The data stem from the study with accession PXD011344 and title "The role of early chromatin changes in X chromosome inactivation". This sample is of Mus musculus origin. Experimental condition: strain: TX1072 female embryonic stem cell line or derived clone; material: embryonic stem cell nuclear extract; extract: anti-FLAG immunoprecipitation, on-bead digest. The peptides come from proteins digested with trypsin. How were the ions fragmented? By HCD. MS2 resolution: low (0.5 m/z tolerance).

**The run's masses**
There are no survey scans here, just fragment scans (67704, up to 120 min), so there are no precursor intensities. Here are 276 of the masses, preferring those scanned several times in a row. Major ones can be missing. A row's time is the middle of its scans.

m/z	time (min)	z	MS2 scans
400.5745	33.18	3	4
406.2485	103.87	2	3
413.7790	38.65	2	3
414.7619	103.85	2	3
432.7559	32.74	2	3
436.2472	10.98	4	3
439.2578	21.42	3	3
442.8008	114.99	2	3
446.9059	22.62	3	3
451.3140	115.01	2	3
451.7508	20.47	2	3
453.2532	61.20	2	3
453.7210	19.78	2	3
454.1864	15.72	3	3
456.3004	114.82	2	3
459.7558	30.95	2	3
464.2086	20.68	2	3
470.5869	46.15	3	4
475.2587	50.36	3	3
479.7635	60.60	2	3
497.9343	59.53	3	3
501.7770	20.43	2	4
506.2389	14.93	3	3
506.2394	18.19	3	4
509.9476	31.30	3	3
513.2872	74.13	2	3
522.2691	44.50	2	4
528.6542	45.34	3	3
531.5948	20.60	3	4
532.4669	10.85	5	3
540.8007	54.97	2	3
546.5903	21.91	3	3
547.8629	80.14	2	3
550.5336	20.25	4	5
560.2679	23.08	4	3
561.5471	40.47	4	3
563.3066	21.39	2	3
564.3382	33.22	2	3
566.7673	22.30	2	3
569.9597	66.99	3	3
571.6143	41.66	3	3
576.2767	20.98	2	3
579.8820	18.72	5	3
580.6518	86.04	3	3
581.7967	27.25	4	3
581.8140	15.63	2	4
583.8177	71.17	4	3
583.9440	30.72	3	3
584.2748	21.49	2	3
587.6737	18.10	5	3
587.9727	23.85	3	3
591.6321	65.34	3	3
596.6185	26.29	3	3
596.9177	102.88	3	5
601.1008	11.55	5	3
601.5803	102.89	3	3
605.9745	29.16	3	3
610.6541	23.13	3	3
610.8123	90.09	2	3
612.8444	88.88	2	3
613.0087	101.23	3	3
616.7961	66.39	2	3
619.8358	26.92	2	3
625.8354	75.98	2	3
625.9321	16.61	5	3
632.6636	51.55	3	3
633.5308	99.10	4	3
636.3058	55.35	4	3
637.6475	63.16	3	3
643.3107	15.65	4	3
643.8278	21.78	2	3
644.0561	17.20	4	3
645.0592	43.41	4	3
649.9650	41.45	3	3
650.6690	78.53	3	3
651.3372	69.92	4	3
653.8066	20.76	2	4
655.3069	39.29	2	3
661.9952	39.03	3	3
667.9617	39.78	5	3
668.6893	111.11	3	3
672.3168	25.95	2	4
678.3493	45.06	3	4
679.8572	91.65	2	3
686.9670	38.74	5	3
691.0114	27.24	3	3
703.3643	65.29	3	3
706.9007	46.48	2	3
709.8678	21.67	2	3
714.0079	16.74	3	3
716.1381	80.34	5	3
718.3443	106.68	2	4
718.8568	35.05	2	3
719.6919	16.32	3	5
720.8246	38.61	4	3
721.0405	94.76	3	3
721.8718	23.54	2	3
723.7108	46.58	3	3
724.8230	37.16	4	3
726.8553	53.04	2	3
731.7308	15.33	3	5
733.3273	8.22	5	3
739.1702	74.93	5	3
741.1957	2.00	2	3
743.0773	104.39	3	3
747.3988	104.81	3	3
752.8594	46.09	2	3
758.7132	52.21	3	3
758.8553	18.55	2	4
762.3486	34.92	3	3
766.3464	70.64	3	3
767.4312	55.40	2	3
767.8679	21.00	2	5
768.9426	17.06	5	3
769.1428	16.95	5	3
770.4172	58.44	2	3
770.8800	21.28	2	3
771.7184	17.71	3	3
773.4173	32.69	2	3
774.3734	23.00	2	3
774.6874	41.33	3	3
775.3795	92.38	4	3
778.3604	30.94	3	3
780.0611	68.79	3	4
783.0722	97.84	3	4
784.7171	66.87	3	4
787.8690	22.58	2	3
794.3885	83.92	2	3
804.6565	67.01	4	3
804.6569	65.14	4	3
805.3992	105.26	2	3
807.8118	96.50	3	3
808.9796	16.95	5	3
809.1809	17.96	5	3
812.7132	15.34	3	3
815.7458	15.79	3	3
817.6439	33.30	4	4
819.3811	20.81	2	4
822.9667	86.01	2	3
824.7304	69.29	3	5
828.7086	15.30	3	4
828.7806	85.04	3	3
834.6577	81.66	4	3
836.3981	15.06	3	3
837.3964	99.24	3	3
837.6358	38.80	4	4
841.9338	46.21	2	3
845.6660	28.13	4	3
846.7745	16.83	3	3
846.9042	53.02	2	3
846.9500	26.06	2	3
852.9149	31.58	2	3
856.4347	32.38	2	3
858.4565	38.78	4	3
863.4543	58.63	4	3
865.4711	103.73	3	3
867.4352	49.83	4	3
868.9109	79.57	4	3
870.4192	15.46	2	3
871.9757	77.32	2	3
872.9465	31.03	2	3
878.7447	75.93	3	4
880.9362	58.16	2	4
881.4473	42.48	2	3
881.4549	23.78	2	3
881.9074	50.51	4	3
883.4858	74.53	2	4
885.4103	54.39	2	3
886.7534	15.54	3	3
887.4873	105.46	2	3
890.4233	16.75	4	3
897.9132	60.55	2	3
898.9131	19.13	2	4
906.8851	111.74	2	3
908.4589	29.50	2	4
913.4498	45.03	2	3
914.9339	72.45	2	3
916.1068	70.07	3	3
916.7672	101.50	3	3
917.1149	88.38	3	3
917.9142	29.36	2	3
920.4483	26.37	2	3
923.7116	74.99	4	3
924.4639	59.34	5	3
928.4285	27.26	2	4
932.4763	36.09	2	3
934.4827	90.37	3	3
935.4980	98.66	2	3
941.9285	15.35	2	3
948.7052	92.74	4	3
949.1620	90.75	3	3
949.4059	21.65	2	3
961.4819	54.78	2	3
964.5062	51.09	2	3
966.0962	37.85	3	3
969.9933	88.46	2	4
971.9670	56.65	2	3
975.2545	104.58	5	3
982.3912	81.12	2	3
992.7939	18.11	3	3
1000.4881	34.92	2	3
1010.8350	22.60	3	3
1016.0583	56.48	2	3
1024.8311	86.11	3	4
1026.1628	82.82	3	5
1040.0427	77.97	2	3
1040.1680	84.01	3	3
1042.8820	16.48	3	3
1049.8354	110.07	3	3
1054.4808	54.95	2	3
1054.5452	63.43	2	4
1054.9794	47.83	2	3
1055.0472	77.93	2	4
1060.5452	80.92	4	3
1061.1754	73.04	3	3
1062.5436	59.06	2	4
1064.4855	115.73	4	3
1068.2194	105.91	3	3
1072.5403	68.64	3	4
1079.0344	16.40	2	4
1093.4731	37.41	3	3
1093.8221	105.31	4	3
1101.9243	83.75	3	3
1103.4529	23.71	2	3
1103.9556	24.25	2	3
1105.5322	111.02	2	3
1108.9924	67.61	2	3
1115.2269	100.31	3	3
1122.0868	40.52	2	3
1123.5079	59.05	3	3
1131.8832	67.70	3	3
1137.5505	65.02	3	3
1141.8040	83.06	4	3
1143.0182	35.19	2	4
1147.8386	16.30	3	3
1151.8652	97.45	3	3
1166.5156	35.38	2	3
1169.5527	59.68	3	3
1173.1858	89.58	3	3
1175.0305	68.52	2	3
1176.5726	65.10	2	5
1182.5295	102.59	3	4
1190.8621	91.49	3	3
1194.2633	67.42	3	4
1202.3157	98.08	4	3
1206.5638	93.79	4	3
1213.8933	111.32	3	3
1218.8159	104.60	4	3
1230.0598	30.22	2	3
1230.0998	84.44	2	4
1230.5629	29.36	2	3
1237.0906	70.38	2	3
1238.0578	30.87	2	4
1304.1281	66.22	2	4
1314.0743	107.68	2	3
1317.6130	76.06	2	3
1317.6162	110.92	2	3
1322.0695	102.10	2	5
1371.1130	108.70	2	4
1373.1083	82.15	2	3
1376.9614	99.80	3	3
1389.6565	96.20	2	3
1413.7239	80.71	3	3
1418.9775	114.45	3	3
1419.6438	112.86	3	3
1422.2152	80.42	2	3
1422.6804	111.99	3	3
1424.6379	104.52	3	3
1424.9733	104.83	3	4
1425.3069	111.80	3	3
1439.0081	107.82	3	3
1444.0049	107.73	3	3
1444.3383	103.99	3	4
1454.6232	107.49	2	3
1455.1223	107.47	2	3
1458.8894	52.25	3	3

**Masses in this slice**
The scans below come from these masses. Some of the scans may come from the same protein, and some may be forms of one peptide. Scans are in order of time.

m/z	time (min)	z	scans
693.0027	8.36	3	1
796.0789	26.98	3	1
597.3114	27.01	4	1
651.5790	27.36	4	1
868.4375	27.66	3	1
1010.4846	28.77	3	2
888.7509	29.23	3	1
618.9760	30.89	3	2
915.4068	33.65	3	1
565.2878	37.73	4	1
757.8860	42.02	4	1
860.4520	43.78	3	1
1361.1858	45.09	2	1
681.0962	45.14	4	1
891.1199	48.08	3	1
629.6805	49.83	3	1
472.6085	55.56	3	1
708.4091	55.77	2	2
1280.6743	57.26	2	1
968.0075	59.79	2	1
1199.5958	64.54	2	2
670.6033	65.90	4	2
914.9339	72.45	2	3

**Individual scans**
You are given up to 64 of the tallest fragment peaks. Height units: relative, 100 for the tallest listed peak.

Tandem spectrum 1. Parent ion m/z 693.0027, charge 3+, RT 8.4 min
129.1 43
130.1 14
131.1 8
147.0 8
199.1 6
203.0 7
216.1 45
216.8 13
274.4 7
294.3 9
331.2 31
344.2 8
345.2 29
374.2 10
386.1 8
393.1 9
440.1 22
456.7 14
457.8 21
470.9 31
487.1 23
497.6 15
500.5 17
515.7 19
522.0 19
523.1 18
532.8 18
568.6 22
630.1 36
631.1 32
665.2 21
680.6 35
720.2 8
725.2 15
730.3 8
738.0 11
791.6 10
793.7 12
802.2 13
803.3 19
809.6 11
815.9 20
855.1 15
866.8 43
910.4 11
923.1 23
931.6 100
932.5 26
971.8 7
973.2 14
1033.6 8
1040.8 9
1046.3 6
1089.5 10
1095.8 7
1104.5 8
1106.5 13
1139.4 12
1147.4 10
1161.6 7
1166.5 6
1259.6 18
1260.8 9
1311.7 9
Candidates, best first: {"SKEEEDTPGSSLEKQTPSK": "almost certain"}
Assignments:
147.0  y1 +K
331.2  y3 +PS
216.8  y4^2 +T
1104.5  y10
1161.6  y11 +G
630.1  y12^2 +P
680.6  y13^2 +T
738.0  y14^2 +D
866.8  y16^2 +EE
931.6  y17^2 +E
216.1  b2 +SK
345.2  b3 +E
487.1  b9^2
1147.4  b11 +SS
129.1  y1-H2O
199.1  b2-NH3
522.0  b10-H2O^2
802.2  b7-NH3 or y15^2

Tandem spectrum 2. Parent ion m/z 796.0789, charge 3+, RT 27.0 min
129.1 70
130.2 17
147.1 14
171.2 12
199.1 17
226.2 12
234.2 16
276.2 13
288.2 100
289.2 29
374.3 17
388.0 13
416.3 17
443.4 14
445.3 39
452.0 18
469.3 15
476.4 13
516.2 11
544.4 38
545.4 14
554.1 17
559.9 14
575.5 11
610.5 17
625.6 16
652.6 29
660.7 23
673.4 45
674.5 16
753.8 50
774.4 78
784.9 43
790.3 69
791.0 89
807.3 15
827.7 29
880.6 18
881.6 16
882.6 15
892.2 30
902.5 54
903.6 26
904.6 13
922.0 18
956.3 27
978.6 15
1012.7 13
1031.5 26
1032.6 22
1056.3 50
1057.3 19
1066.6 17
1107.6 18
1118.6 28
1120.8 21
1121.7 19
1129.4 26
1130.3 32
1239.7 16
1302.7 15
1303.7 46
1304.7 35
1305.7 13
Candidates, best first: {"KFSLKEFGETTSEQTEVAARK": "almost certain"}
Assignments:
147.1  y1 +K
374.3  y3 +AR
445.3  y4 +A
544.4  y5 +V
673.4  y6 +E
774.4  y7 +T
388.0  y7^2
902.5  y8 +Q
1031.5  y9 +E
516.2  y9^2
1118.6  y10 +S
559.9  y10^2
610.5  y11^2 +T
753.8  y14^2 +GET
827.7  y15^2 +F
892.2  y16^2 +E
956.3  y17^2 +K
1012.7  y18^2 +L
1056.3  y19^2 +S
276.2  b2 +KF
476.4  b4 +SL
880.6  b7 +KEF
469.3  b8^2 +G
1066.6  b9 +E
807.3  b14^2
922.0  b16^2 +TE
129.1  y1-H2O
1302.7  y12-H2O
575.5  b10-H2O^2
1120.8  b20^2 or y20-H2O^2
790.3  precursor-H2O^3
545.4  y5 isotope
674.5  y6 isotope
903.6  y8 isotope

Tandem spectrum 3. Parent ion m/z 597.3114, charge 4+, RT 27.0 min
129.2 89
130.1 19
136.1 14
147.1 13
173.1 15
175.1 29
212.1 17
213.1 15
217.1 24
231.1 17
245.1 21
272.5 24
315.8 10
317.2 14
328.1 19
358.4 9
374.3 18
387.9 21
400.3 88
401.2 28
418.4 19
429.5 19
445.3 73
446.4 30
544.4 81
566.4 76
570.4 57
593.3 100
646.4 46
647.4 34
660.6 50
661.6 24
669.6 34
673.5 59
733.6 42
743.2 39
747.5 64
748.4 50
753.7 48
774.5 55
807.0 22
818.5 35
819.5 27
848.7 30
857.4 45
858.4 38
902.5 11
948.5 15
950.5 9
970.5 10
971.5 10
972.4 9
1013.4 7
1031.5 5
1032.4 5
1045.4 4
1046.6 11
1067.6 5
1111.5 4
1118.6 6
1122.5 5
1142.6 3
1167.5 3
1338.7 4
The same neutral mass as scan 2, at another charge and at about the same time. The peaks in common include that scan's y4, y5, y6, y7, y7^2, y8, y9 and y10.
Candidates, best first: {"KFSLKEFGETTSEQTEVAARK": "almost certain"}
Assignments:
147.1  y1 +K
374.3  y3 +AR
445.3  y4 +A
544.4  y5 +V
673.5  y6 +E
774.5  y7 +T
387.9  y7^2
902.5  y8 +Q
1031.5  y9 +E
1118.6  y10 +S
733.6  b6
1167.5  b10
743.2  b13^2 +TSE
807.0  b14^2 +Q
857.4  b15^2 +T
129.2  y1-H2O
1338.7  b12-NH3
848.7  b15-H2O^2
1111.5  b20-H2O^2
669.6  b12-H2O^2 or y18-H2O^3
753.7  y20^3 or y14^2
446.4  y4 isotope

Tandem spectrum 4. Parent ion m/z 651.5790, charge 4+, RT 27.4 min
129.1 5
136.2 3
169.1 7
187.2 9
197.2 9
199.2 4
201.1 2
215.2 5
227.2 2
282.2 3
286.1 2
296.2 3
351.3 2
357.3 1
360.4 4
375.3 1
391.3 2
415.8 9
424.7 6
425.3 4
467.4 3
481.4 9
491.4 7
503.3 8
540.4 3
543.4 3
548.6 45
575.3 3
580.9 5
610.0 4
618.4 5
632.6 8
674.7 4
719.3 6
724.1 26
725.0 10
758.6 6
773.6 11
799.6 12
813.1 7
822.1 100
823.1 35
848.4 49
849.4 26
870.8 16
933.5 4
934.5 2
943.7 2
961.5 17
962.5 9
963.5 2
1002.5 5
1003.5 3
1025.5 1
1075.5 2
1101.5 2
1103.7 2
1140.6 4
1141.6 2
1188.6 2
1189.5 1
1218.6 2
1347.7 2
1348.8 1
Candidates, best first: {"ARYPSGSEIPVVEDEEKVDERAK": "almost certain"}
Assignments:
503.3  y4
618.4  y5 +D
1103.7  y9
1218.6  y10 +D
610.0  y10^2
1347.7  y11 +E
724.1  y12^2 +V
773.6  y13^2 +V
822.1  y14^2 +P
548.6  y14^3
391.3  b3 +ARY
575.3  b5 +PS
719.3  b7 +GS
360.4  b7^2
848.4  b8 +E
424.7  b8^2
961.5  b9 +I
481.4  b9^2
129.1  y1-H2O
201.1  y2-NH3
415.8  b8-H2O^2
1140.6  b11-NH3
933.5  a9
136.2  immonium Y
849.4  b8 isotope
962.5  b9 isotope
1141.6  b11-NH3 isotope
1348.8  y11 isotope

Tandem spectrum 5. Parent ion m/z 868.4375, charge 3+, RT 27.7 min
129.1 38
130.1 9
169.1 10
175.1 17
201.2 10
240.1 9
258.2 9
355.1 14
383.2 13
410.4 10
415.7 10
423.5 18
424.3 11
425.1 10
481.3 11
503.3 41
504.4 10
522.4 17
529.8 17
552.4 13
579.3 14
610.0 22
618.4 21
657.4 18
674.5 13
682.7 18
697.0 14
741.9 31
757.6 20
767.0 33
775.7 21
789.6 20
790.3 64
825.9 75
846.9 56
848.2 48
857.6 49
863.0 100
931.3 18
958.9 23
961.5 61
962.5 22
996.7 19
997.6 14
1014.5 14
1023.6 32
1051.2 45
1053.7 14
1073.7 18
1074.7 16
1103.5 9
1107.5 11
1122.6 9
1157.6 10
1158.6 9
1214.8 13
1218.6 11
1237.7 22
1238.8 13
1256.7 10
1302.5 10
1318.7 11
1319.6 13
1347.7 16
The same neutral mass as scan 4, at another charge and at about the same time. Recurring here: that scan's b9, b9^2, y4, y5, y9, y10, y10^2 and y11.
Candidates, best first: {"ARYPSGSEIPVVEDEEKVDERAK": "almost certain"}
Assignments:
503.3  y4
618.4  y5 +D
423.5  y7^2 +KV
1103.5  y9 +EE
552.4  y9^2
1218.6  y10 +D
610.0  y10^2
1347.7  y11 +E
674.5  y11^2
848.2  b8
961.5  b9 +I
481.3  b9^2
529.8  b10^2 +P
1157.6  b11 +V
579.3  b11^2
1256.7  b12 +V
1051.2  b19^2
129.1  y1-H2O
201.2  y2-NH3
741.9  b14-H2O^2
504.4  y4 isotope
962.5  b9 isotope
1158.6  b11 isotope

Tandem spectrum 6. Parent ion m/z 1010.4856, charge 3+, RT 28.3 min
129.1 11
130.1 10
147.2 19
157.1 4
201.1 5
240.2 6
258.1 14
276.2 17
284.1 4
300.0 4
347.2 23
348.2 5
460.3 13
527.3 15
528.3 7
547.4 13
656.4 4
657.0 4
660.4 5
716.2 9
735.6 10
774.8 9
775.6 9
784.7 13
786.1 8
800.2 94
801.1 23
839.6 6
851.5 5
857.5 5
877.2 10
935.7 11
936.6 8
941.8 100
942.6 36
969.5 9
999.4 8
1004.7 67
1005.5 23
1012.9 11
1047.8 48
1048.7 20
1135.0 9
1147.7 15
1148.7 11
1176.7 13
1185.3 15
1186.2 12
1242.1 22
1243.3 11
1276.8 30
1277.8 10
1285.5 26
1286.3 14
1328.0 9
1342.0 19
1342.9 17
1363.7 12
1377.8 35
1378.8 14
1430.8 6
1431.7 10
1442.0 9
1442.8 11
Candidates, best first: {"ALARDQ[Deamidated]ANEGRESAEPGEPDSSTLSLAEK": "more likely than not", "ALARDQAN[Deamidated]EGRESAEPGEPDSSTLSLAEK": "less likely"}
Same sequence; the site is what is uncertain.
Assignments under the best match:
147.2  y1 +K
276.2  y2 +E
347.2  y3 +A
460.3  y4 +L
547.4  y5 +S
660.4  y6 +L
1147.7  y11
1430.8  y14 +PGE
716.2  y14^2
527.3  b5
656.4  b6 +Q[Deamidated]
657.0  b12^2
800.2  b15^2 +SAE
941.8  b18^2 +PGE
1047.8  b20^2 +PD
1135.0  b22^2 +SS
1242.1  b24^2 +TL
1285.5  b25^2 +S
857.5  b25^3
1342.0  b26^2 +L
1377.8  b27^2 +A
129.1  y1-H2O
258.1  y2-H2O
1176.7  b23-H2O^2
157.1  a2
1276.8  y12 or b25-H2O^2
1004.7  precursor-H2O^3
1148.7  y11 isotope

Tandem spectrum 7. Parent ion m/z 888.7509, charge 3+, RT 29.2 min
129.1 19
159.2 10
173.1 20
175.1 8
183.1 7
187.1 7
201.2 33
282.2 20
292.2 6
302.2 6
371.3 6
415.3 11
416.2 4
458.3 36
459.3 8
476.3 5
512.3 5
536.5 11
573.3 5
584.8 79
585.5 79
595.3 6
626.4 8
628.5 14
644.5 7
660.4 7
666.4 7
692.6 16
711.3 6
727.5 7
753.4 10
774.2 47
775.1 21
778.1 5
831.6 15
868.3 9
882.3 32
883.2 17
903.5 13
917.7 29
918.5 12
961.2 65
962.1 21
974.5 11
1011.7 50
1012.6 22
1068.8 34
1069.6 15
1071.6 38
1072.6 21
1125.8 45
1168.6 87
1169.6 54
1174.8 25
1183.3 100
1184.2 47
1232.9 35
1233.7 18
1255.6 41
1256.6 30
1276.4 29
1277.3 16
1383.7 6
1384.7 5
Candidates, best first: {"LSVDNNTSATDYKSPPAENSDSPVR": "almost certain"}
Assignments:
175.1  y1 +R
371.3  y3 +PV
458.3  y4 +S
573.3  y5 +D
660.4  y6 +S
903.5  y8 +EN
974.5  y9 +A
1071.6  y10 +P
536.5  y10^2
1168.6  y11 +P
584.8  y11^2
1255.6  y12 +S
628.5  y12^2
1383.7  y13 +K
692.6  y13^2
774.2  y14^2 +Y
831.6  y15^2 +D
882.3  y16^2 +T
917.7  y17^2 +A
961.2  y18^2 +S
1011.7  y19^2 +T
1068.8  y20^2 +N
1125.8  y21^2 +N
1183.3  y22^2 +D
1232.9  y23^2 +V
1276.4  y24^2 +S
201.2  b2 +LS
415.3  b4 +VD
183.1  b2-H2O
282.2  b3-H2O
512.3  b5-NH3
626.4  b6-NH3
727.5  b7-NH3
173.1  a2
416.2  b4 isotope
459.3  y4 isotope
1072.6  y10 isotope
1169.6  y11 isotope
1256.6  y12 isotope
1384.7  y13 isotope

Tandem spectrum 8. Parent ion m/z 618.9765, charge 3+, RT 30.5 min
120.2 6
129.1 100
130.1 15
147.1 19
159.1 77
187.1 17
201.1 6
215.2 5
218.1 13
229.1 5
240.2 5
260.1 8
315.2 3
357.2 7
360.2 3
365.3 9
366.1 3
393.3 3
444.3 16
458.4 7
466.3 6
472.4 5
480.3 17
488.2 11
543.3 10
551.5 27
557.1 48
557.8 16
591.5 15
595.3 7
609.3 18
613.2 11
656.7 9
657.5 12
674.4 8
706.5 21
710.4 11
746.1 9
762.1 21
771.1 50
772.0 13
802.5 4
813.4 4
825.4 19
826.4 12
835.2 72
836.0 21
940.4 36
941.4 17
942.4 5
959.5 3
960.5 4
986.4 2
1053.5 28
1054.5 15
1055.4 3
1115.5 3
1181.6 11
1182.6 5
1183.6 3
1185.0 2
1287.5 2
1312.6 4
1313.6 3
Candidates, best first: {"SVKEVMKLDDDETFAK": "almost certain"}
Assignments:
147.1  y1 +K
218.1  y2 +A
365.3  y3 +F
466.3  y4 +T
595.3  y5 +E
710.4  y6 +D
825.4  y7 +D
940.4  y8 +D
1053.5  y9 +L
1181.6  y10 +K
591.5  y10^2
1312.6  y11 +M
656.7  y11^2
706.5  y12^2 +V
771.1  y13^2 +E
835.2  y14^2 +K
557.1  y14^3
187.1  b2 +SV
315.2  b3 +K
444.3  b4 +E
543.3  b5 +V
674.4  b6 +M
802.5  b7 +K
458.4  b8^2 +L
746.1  b13^2
129.1  y1-H2O
201.1  y2-NH3
762.1  y13-H2O^2
159.1  a2
613.2  precursor-H2O^3
120.2  immonium F
366.1  y3 isotope
826.4  y7 isotope
941.4  y8 isotope
1054.5  y9 isotope
1182.6  y10 isotope
1313.6  y11 isotope

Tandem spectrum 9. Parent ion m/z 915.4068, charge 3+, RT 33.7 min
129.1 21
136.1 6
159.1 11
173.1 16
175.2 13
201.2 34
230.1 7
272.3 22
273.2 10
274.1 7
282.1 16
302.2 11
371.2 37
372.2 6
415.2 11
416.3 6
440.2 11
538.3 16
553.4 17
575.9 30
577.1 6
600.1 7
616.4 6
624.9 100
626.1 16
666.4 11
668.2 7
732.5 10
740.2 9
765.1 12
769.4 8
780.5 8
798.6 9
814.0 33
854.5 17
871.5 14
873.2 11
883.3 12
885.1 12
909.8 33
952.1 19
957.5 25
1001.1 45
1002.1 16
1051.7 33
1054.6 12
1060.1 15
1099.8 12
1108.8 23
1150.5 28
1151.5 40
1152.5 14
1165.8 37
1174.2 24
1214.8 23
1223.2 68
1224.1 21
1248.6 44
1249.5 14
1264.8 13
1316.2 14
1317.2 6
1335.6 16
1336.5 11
Against scan 7, this peptide measures about 79.97 Da heavier. The peaks in common include scan 7's b2, b4, y1 and y3. Shifted by that mass, divided by the ion's charge: that scan's y4 to 538.3, y9 to 1054.6, y10 to 1151.5, y11 to 1248.6, y11^2 to 624.9.
Candidates, best first: {"LSVDNNTSATDYKSPPAENSDS[Phospho]PVR": "almost certain"}
Assignments:
175.2  y1 +R
371.2  y3 +PV
538.3  y4 +S[Phospho]
854.5  y7 +NSD
1054.6  y9 +AE
1151.5  y10 +P
1248.6  y11 +P
624.9  y11^2
1335.6  y12 +S
668.2  y12^2
732.5  y13^2 +K
814.0  y14^2 +Y
871.5  y15^2 +D
957.5  y17^2 +AT
1001.1  y18^2 +S
1051.7  y19^2 +T
1108.8  y20^2 +N
1165.8  y21^2 +N
1223.2  y22^2 +D
1316.2  y24^2 +SV
201.2  b2 +LS
415.2  b4 +VD
440.2  y4-H3PO4
1150.5  y11-H3PO4
765.1  y14-H3PO4^2
952.1  y18-H3PO4^2
1174.2  y22-H3PO4^2
282.1  b3-H2O
173.1  a2
272.3  a3
740.2  y6 or b14-H2O^2
873.2  y16-H3PO4^2 or b17-NH3^2
909.8  precursor-H2O^3
136.1  immonium Y
372.2  y3 isotope
1152.5  y10 isotope
1249.5  y11 isotope
1336.5  y12 isotope

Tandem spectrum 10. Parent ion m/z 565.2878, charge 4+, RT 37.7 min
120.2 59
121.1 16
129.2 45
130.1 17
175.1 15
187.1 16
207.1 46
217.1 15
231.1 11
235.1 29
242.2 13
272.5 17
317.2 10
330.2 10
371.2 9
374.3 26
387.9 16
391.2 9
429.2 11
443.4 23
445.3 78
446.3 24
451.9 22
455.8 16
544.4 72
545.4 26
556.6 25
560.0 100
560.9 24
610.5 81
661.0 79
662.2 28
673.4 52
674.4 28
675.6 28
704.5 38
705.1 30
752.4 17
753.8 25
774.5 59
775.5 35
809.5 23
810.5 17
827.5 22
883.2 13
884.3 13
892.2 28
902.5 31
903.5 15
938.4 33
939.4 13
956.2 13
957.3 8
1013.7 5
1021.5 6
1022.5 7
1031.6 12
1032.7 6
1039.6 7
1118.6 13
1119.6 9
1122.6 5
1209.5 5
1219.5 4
Compared with scan 2, this peptide measures about 128.09 Da lighter. Shared peaks include scan 2's y9, y10, y10^2, y11^2, y14^2, y15^2, y16^2 and y17^2. Shifted by that mass, divided by the ion's charge: that scan's b7 to 752.4 (b6 here), b9 to 938.4 (b8 here), y9^2 to 451.9 (y8^2 here).
Candidates, best first: {"FSLKEFGETTSEQTEVAARK": "almost certain"}
Assignments:
374.3  y3 +ARK
445.3  y4 +A
544.4  y5 +V
673.4  y6 +E
774.5  y7 +T
387.9  y7^2
902.5  y8 +Q
451.9  y8^2
1031.6  y9 +E
1118.6  y10 +S
560.0  y10^2
1219.5  y11 +T
610.5  y11^2
661.0  y12^2 +T
753.8  y14^2 +GE
827.5  y15^2 +F
892.2  y16^2 +E
956.2  y17^2 +K
675.6  y18^3 +L
704.5  y19^3 +S
235.1  b2 +FS
752.4  b6
809.5  b7 +G
938.4  b8 +E
1039.6  b9 +T
129.2  y1-H2O
1013.7  y9-H2O
883.2  y16-H2O^2
217.1  b2-H2O
330.2  b3-H2O
1021.5  b9-H2O
1022.5  b9-NH3
1122.6  b10-H2O
1209.5  b11-H2O
207.1  a2
120.2  immonium F
446.3  y4 isotope
545.4  y5 isotope
674.4  y6 isotope
775.5  y7 isotope
903.5  y8 isotope
939.4  b8 isotope
1032.7  y9 isotope
1119.6  y10 isotope

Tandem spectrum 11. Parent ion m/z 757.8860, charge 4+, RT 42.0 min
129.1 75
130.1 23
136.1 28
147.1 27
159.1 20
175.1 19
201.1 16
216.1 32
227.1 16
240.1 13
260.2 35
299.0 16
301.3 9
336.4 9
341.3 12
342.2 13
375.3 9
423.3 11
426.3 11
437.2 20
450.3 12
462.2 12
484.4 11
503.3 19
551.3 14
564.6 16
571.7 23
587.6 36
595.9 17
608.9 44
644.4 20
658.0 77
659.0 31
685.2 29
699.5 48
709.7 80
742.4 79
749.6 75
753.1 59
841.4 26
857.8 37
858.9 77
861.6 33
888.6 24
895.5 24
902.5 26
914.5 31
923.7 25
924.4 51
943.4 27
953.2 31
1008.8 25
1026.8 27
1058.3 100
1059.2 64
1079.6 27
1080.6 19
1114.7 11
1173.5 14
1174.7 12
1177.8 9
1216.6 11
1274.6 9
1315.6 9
Candidates, best first: {"SRGTTPVSKPLEDIEARPDM[Oxidation]QLESDLK": "almost certain"}
Assignments:
147.1  y1 +K
260.2  y2 +L
375.3  y3 +D
462.2  y4 +S
888.6  y15^2
953.2  y16^2 +E
1058.3  y18^2 +PL
503.3  b5
699.5  b7 +PV
914.5  b9 +SK
685.2  b13^2
841.4  b16^2 +IEA
129.1  y1-H2O
1173.5  y10-H2O
227.1  b2-NH3
216.1  a2
1174.7  y10-H2O isotope

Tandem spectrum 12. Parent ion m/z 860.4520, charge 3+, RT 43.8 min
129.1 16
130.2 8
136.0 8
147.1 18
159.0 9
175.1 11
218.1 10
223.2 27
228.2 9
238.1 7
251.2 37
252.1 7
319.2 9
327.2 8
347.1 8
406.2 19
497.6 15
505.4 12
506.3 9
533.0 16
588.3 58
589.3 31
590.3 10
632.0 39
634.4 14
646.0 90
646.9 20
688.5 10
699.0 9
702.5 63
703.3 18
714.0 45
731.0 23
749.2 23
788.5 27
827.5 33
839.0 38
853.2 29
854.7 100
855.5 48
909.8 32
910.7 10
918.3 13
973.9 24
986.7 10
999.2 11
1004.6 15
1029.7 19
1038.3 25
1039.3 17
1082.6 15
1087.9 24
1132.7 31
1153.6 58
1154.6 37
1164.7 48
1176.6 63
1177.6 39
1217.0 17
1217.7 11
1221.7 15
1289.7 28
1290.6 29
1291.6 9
Candidates, best first: {"RGSLELGNPSAAHLGDELKEVSTAK": "almost certain"}
Assignments:
147.1  y1 +K
218.1  y2 +A
319.2  y3 +T
406.2  y4 +S
505.4  y5 +V
634.4  y6 +E
1004.6  y9 +ELK
1176.6  y11 +GD
1289.7  y12 +L
714.0  y13^2 +H
827.5  b8
1082.6  b11 +PSA
1153.6  b12 +A
1290.6  b13 +H
646.0  b13^2
702.5  b14^2 +L
731.0  b15^2 +G
788.5  b16^2 +D
853.2  b17^2 +E
909.8  b18^2 +L
973.9  b19^2 +K
1038.3  b20^2 +E
1087.9  b21^2 +V
1217.0  b24^2 +STA
129.1  a1 or y1-H2O
854.7  precursor-H2O^3
1154.6  b12 isotope
1177.6  y11 isotope
1291.6  b13 isotope

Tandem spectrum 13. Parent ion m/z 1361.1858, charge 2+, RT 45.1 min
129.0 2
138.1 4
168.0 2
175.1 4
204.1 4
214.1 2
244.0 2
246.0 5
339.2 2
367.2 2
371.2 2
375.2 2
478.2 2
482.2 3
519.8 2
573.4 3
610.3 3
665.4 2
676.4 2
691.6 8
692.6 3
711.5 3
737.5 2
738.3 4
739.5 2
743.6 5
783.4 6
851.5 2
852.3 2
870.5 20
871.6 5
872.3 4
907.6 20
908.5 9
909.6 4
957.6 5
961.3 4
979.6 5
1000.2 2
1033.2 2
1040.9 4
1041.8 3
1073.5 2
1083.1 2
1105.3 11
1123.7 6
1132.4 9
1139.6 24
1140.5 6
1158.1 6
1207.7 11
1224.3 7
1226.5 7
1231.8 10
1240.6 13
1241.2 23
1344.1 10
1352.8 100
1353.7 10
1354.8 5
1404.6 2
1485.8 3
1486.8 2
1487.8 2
Candidates, best first: {"QIPSSPLQQPASPNHPGDSPLPTEAR": "almost certain"}
Assignments:
175.1  y1 +R
375.2  y3 +EA
573.4  y5 +PT
783.4  y7 +PL
870.5  y8 +S
1139.6  y11 +PGD
1487.8  y14 +PNH
1000.2  y19^2
1105.3  y21^2 +PL
1240.6  y24^2 +PSS
339.2  b3 +QIP
610.3  b6 +SSP
851.5  b8 +LQ
979.6  b9 +Q
1231.8  y24-H2O^2
214.1  a2
871.6  y8 isotope
1140.5  y11 isotope

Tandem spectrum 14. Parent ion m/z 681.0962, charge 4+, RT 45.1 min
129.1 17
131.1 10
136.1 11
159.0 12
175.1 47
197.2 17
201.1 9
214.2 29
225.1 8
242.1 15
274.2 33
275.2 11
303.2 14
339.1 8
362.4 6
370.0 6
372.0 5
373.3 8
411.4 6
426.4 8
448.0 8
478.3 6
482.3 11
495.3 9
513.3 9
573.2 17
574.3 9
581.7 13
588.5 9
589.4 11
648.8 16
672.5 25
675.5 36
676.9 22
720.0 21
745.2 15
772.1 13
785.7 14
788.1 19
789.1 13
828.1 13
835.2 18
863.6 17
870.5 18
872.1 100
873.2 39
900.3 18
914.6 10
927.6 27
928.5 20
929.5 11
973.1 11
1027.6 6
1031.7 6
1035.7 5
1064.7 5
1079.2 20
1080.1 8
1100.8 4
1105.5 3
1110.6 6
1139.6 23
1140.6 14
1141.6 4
Same neutral mass as scan 13, at another charge and at about the same time. The peaks in common include scan 13's b3, y1, y5, y8, y11 and y21^2.
Candidates, best first: {"QIPSSPLQQPASPNHPGDSPLPTEAR": "highly likely"}
Assignments:
175.1  y1 +R
573.2  y5
870.5  y8 +SPL
1139.6  y11 +PGD
788.1  y15^2
872.1  y17^2 +PA
581.7  y17^3
1105.5  y21^2
242.1  b2 +QI
339.1  b3 +P
513.3  b5 +SS
225.1  b2-NH3
495.3  b5-H2O
214.2  a2
676.9  precursor-H2O^4
1140.6  y11 isotope

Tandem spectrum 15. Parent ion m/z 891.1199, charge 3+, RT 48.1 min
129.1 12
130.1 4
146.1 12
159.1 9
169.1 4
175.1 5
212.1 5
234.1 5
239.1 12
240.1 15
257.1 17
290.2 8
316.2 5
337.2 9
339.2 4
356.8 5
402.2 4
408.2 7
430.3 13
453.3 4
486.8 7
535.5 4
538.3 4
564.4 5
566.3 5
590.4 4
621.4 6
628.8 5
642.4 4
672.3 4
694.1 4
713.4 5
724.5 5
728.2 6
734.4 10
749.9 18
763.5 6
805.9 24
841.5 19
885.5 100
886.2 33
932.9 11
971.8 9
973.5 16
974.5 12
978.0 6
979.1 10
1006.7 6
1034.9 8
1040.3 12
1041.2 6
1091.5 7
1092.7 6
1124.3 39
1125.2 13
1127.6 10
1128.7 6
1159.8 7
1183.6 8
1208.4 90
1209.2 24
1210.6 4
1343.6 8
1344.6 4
Candidates, best first: {"QQPAPAHFLPIQSESSTFDRVTSK": "highly likely"}
Assignments:
234.1  y2 +SK
590.4  y5 +RVT
1127.6  y10
564.4  y10^2
628.8  y11^2 +E
1343.6  y12 +S
672.3  y12^2
841.5  y15^2 +PIQ
971.8  y17^2 +FL
1124.3  y20^2 +PAH
749.9  y20^3
1159.8  y21^2 +A
1208.4  y22^2 +P
805.9  y22^3
257.1  b2 +QQ
239.1  b2-H2O
240.1  b2-NH3
337.2  b3-NH3
408.2  b4-NH3
713.4  b7-NH3
430.3  b8-H2O^2
973.5  b9-NH3
1183.6  b11-NH3
1210.6  b22-H2O^2
129.1  y1-H2O or b2^2
1040.3  y18^2 or y9
974.5  b9-NH3 isotope
1128.7  y10 isotope
1344.6  y12 isotope

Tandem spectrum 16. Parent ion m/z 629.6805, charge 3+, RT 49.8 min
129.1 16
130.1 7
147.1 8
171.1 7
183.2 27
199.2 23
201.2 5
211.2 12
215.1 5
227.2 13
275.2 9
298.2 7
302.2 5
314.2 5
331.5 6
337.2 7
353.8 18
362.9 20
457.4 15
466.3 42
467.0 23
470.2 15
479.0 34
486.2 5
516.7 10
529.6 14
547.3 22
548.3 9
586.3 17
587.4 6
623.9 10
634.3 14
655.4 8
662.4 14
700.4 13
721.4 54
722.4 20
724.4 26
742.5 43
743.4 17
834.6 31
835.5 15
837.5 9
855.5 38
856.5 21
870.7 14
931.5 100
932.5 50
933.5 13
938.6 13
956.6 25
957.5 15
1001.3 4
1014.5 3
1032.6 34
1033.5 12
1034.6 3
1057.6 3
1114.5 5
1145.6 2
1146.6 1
Candidates, best first: {"KGLASPTSITPISSPLCSK": "almost certain"}
Assignments:
147.1  y1 +K
337.2  y3 +CS
547.3  y5 +PL
634.3  y6 +S
721.4  y7 +S
834.6  y8 +I
931.5  y9 +P
466.3  y9^2
1032.6  y10 +T
516.7  y10^2
1145.6  y11 +I
655.4  b7
742.5  b8 +S
855.5  b9 +I
956.6  b10 +T
479.0  b10^2
129.1  y1-H2O
1014.5  y10-H2O
724.4  b8-H2O
938.6  b10-H2O
457.4  b5 or y9-H2O^2
623.9  precursor-H2O^3
548.3  y5 isotope
722.4  y7 isotope
743.4  b8 isotope
835.5  y8 isotope
856.5  b9 isotope
932.5  y9 isotope
957.5  b10 isotope
1033.5  y10 isotope
1146.6  y11 isotope

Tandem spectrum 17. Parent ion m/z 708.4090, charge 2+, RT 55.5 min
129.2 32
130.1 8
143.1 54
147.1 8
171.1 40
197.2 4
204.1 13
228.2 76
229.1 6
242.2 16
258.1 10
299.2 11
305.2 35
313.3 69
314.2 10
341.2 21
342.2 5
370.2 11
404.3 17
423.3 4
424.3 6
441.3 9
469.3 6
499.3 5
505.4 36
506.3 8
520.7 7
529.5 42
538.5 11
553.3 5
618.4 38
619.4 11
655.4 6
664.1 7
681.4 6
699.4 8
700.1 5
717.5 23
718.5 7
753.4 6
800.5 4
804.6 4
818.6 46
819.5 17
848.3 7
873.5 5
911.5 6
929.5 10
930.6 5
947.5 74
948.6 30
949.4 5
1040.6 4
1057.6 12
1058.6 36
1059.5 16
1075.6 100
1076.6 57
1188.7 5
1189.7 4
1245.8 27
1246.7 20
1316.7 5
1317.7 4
Candidates, best first: {"VAGIQETVLTVTGK": "almost certain"}
Assignments:
147.1  y1 +K
204.1  y2 +G
305.2  y3 +T
404.3  y4 +V
505.4  y5 +T
618.4  y6 +L
717.5  y7 +V
818.6  y8 +T
947.5  y9 +E
1075.6  y10 +Q
538.5  y10^2
1188.7  y11 +I
1245.8  y12 +G
1316.7  y13 +A
171.1  b2 +VA
228.2  b3 +G
341.2  b4 +I
469.3  b5 +Q
699.4  b7 +ET
911.5  b9 +VL
129.2  y1-H2O
800.5  y8-H2O
929.5  y9-H2O
1057.6  y10-H2O
1058.6  y10-NH3
529.5  y10-H2O^2
681.4  b7-H2O
143.1  a2
313.3  a4
441.3  a5
506.3  y5 isotope
619.4  y6 isotope
718.5  y7 isotope
819.5  y8 isotope
948.6  y9 isotope
1059.5  y10-NH3 isotope
1076.6  y10 isotope
1189.7  y11 isotope
1246.7  y12 isotope
1317.7  y13 isotope

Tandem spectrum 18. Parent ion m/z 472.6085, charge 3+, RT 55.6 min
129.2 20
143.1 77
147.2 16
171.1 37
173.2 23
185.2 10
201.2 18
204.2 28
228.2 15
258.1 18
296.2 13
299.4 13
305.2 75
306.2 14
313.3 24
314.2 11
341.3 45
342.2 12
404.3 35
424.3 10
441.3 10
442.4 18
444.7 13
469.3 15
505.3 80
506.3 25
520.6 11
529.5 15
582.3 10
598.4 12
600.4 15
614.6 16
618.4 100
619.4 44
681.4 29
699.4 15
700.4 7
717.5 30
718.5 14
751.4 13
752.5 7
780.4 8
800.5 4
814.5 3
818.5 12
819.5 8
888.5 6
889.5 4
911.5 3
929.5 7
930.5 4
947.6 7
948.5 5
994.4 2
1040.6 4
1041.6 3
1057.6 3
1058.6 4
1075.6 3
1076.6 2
The same neutral mass as scan 17, at another charge and at about the same time. Recurring here: scan 17's y3, y4, y5, y6, y7, y8, y9 and y10.
Candidates, best first: {"VAGIQETVLTVTGK": "almost certain"}
Assignments:
147.2  y1 +K
204.2  y2 +G
305.2  y3 +T
404.3  y4 +V
505.3  y5 +T
618.4  y6 +L
717.5  y7 +V
818.5  y8 +T
947.6  y9 +E
1075.6  y10 +Q
171.1  b2 +VA
228.2  b3 +G
341.3  b4 +I
469.3  b5 +Q
598.4  b6 +E
699.4  b7 +T
911.5  b9 +VL
129.2  y1-H2O
600.4  y6-H2O
800.5  y8-H2O
929.5  y9-H2O
1057.6  y10-H2O
1058.6  y10-NH3
529.5  y10-H2O^2
614.6  y12-H2O^2
681.4  b7-H2O
780.4  b8-H2O
143.1  a2
313.3  a4
441.3  a5
506.3  y5 isotope
619.4  y6 isotope
700.4  b7 isotope
718.5  y7 isotope
948.5  y9 isotope
1076.6  y10 isotope

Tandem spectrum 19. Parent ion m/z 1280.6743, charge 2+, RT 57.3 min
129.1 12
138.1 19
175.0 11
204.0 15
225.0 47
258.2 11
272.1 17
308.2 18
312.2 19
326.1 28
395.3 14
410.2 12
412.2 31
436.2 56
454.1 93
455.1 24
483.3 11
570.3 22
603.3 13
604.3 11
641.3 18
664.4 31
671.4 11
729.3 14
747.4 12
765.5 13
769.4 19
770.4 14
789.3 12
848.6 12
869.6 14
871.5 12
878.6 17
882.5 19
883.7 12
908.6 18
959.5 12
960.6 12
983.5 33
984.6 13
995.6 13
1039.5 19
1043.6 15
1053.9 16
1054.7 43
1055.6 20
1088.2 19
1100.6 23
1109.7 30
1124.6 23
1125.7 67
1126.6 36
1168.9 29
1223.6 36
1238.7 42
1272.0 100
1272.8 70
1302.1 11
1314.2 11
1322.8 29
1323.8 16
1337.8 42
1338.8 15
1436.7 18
Candidates, best first: {"SHTQPITTEEVVIAATLQASAHQK": "almost certain"}
Assignments:
412.2  y3 +HQK
483.3  y4 +A
570.3  y5 +S
641.3  y6 +A
769.4  y7 +Q
882.5  y8 +L
983.5  y9 +T
1054.7  y10 +A
1125.7  y11 +A
1238.7  y12 +I
1337.8  y13 +V
1436.7  y14 +V
1168.9  y22^2
225.0  b2 +SH
326.1  b3 +T
454.1  b4 +Q
664.4  b6 +PI
765.5  b7 +T
995.6  b9 +TE
1124.6  b10 +E
1223.6  b11 +V
1322.8  b12 +V
129.1  y1-H2O
258.2  y2-NH3
395.3  y3-NH3
308.2  b3-H2O
436.2  b4-H2O
747.4  b7-H2O
1272.0  precursor-H2O^2
455.1  b4 isotope
883.7  y8 isotope
984.6  y9 isotope
1055.6  y10 isotope
1126.6  y11 isotope
1323.8  b12 isotope
1338.8  y13 isotope

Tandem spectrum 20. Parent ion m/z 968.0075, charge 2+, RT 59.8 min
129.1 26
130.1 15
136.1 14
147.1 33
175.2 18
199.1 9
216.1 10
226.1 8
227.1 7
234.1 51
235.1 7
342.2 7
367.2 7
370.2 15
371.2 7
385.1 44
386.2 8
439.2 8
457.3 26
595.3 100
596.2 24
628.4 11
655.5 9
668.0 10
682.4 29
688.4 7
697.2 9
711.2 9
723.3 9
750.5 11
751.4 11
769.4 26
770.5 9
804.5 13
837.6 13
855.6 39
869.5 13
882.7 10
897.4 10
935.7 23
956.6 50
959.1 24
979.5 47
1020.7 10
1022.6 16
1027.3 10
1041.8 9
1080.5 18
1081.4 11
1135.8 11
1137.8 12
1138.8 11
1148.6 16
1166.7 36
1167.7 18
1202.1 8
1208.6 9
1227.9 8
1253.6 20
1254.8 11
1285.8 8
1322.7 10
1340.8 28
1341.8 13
Compared with scan 16, this peptide measures about 47.98 Da heavier. The peaks in common include that scan's b7, b9, b10 and y1. Moved by the same mass: scan 16's y3 to 385.1, y5 to 595.3, y6 to 682.4, y7 to 769.4, y9 to 979.5.
Candidates, best first: {"KGLASPTSITPISSPLC[Trioxidation]SK": "highly likely"}
Assignments:
147.1  y1 +K
234.1  y2 +S
385.1  y3 +C[Trioxidation]
595.3  y5 +PL
682.4  y6 +S
769.4  y7 +S
979.5  y9 +PI
1080.5  y10 +T
370.2  b4
457.3  b5 +S
655.5  b7 +PT
855.6  b9 +SI
956.6  b10 +T
1166.7  b12 +PI
1253.6  b13 +S
1340.8  b14 +S
129.1  y1-H2O
216.1  y2-H2O
367.2  y3-H2O
439.2  b5-H2O
1148.6  b12-H2O
1322.7  b14-H2O
342.2  a4
959.1  precursor-H2O^2
386.2  y3 isotope
596.2  y5 isotope
770.5  y7 isotope
1081.4  y10 isotope
1167.7  b12 isotope
1254.8  b13 isotope
1341.8  b14 isotope

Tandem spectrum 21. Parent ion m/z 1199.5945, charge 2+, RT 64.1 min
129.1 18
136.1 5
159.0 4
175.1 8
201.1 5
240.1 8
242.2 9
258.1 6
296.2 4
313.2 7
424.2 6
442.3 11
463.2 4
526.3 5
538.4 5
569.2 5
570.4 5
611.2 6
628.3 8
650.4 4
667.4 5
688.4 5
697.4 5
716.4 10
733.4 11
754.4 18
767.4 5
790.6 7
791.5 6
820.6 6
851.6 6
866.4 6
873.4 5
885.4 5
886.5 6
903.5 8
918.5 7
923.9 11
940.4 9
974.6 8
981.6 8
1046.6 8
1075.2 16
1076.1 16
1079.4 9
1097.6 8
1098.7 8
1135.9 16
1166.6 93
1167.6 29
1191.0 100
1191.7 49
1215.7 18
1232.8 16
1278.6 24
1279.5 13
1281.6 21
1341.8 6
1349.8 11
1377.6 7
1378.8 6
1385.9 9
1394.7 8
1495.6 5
Candidates, best first: {"QLAEKYGLTLDPEADSEYLSR": "almost certain"}
Assignments:
175.1  y1 +R
538.4  y4 +YLS
667.4  y5 +E
754.4  y6 +S
940.4  y8 +AD
1166.6  y10 +PE
1281.6  y11 +D
1394.7  y12 +L
1495.6  y13 +T
1079.4  y19^2
1135.9  y20^2 +L
242.2  b2 +QL
313.2  b3 +A
442.3  b4 +E
733.4  b6 +KY
790.6  b7 +G
903.5  b8 +L
1232.8  b11 +TLD
650.4  y5-NH3
1377.6  y12-NH3
296.2  b3-NH3
424.2  b4-H2O
716.4  b6-NH3
885.4  b8-H2O
886.5  b8-NH3
1215.7  b11-NH3
1191.0  precursor-H2O^2
136.1  immonium Y
1167.6  y10 isotope
1378.8  y12-NH3 isotope

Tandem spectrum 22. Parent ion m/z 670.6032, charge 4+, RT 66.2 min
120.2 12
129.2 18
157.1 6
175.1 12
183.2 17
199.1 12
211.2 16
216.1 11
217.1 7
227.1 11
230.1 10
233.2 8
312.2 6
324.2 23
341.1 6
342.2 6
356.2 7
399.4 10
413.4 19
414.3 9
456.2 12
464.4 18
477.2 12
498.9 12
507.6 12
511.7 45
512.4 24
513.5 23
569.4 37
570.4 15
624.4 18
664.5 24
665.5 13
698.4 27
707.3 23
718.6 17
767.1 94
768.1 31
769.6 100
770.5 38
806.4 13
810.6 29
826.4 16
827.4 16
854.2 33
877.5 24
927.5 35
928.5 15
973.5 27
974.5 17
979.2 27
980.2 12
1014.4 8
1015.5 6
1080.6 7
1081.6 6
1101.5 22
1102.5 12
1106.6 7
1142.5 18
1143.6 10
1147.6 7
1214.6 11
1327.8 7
Candidates, best first: {"RLEGIENDSQPILLQSCTGLVTHR": "almost certain"}
Assignments:
175.1  y1 +R
312.2  y2 +H
413.4  y3 +T
512.4  y4 +V
973.5  y9
1101.5  y10 +Q
1214.6  y11 +L
1327.8  y12 +L
769.6  y14^2 +PI
399.4  b3 +RLE
456.2  b4 +G
569.4  b5 +I
698.4  b6 +E
927.5  b8 +ND
464.4  b8^2
1014.4  b9 +S
1142.5  b10 +Q
854.2  b15^2
129.2  a1
664.5  y12^2 or y6-H2O
570.4  b5 isotope
928.5  b8 isotope
974.5  y9 isotope
1015.5  b9 isotope
1102.5  y10 isotope
1143.6  b10 isotope

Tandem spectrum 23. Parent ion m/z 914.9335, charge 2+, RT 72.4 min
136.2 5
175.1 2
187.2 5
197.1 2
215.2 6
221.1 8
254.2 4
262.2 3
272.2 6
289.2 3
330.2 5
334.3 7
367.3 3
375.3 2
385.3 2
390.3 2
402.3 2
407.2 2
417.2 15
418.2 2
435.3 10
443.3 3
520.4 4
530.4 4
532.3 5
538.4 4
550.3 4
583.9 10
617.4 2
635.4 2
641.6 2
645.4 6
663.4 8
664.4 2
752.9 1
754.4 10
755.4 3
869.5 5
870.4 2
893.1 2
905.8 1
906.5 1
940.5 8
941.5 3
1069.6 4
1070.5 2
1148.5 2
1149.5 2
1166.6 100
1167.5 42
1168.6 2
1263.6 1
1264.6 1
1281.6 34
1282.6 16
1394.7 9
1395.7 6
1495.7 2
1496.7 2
Against scan 21, this peptide measures about 569.32 Da lighter. Recurring here: that scan's y1, y4, y6, y8, y10, y11, y12 and y13. Shifted by that mass: that scan's b7 to 221.1 (b2 here), b8 to 334.3 (b3 here), b11 to 663.4 (b6 here).
Candidates, best first: {"YGLTLDPEADSEYLSR": "almost certain"}
Assignments:
175.1  y1 +R
262.2  y2 +S
375.3  y3 +L
538.4  y4 +Y
754.4  y6 +SE
869.5  y7 +D
940.5  y8 +A
1069.6  y9 +E
1166.6  y10 +P
583.9  y10^2
1281.6  y11 +D
641.6  y11^2
1394.7  y12 +L
1495.7  y13 +T
221.1  b2 +YG
334.3  b3 +L
435.3  b4 +T
663.4  b6 +LD
1148.5  y10-H2O
417.2  b4-H2O
530.4  b5-H2O
645.4  b6-H2O
407.2  a4
664.4  b6 isotope
755.4  y6 isotope
870.4  y7 isotope
941.5  y8 isotope
1070.5  y9 isotope
1167.5  y10 isotope
1282.6  y11 isotope
1395.7  y12 isotope
1496.7  y13 isotope

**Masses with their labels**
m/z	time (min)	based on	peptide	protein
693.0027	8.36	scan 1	SKEEEDTPGSSLEKQTPSK	Svil
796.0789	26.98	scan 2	KFSLKEFGETTSEQTEVAARK	Svil
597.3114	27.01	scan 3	KFSLKEFGETTSEQTEVAARK	Svil
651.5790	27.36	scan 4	ARYPSGSEIPVVEDEEKVDERAK	a variant or close relative of Svil
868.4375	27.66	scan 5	ARYPSGSEIPVVEDEEKVDERAK	a variant or close relative of Svil
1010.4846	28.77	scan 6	ALARDQ[Deamidated]ANEGRESAEPGEPDSSTLSLAEK (uncertain)	Svil, if the peptide is right
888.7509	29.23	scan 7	LSVDNNTSATDYKSPPAENSDSPVR	Svil
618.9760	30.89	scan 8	SVKEVMKLDDDETFAK	Svil
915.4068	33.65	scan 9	LSVDNNTSATDYKSPPAENSDS[Phospho]PVR	Svil
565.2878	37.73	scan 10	FSLKEFGETTSEQTEVAARK	Svil
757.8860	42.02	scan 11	SRGTTPVSKPLEDIEARPDM[Oxidation]QLESDLK	Svil
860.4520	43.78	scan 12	RGSLELGNPSAAHLGDELKEVSTAK	Svil
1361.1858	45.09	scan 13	QIPSSPLQQPASPNHPGDSPLPTEAR	Svil
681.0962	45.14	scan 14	QIPSSPLQQPASPNHPGDSPLPTEAR	Svil
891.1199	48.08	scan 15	QQPAPAHFLPIQSESSTFDRVTSK	Svil
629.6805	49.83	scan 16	KGLASPTSITPISSPLCSK	Svil
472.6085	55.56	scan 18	VAGIQETVLTVTGK	Svil
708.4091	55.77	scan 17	VAGIQETVLTVTGK	Svil
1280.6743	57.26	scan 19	SHTQPITTEEVVIAATLQASAHQK	a variant or close relative of Svil
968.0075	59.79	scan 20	KGLASPTSITPISSPLC[Trioxidation]SK	Svil
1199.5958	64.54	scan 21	QLAEKYGLTLDPEADSEYLSR	Svil
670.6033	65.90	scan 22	RLEGIENDSQPILLQSCTGLVTHR	Svil
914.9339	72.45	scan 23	YGLTLDPEADSEYLSR	Svil

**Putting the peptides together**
- Scans 1, 2, 3, 4, 5, 7, 8, 9, 10, 11, 12, 13, 14, 15, 16, 17, 18, 19, 20, 21, 22 and 23: 16 peptides of Supervillin (Svil, Q8K4L3) or of its close relatives. Scan 6 may belong here too.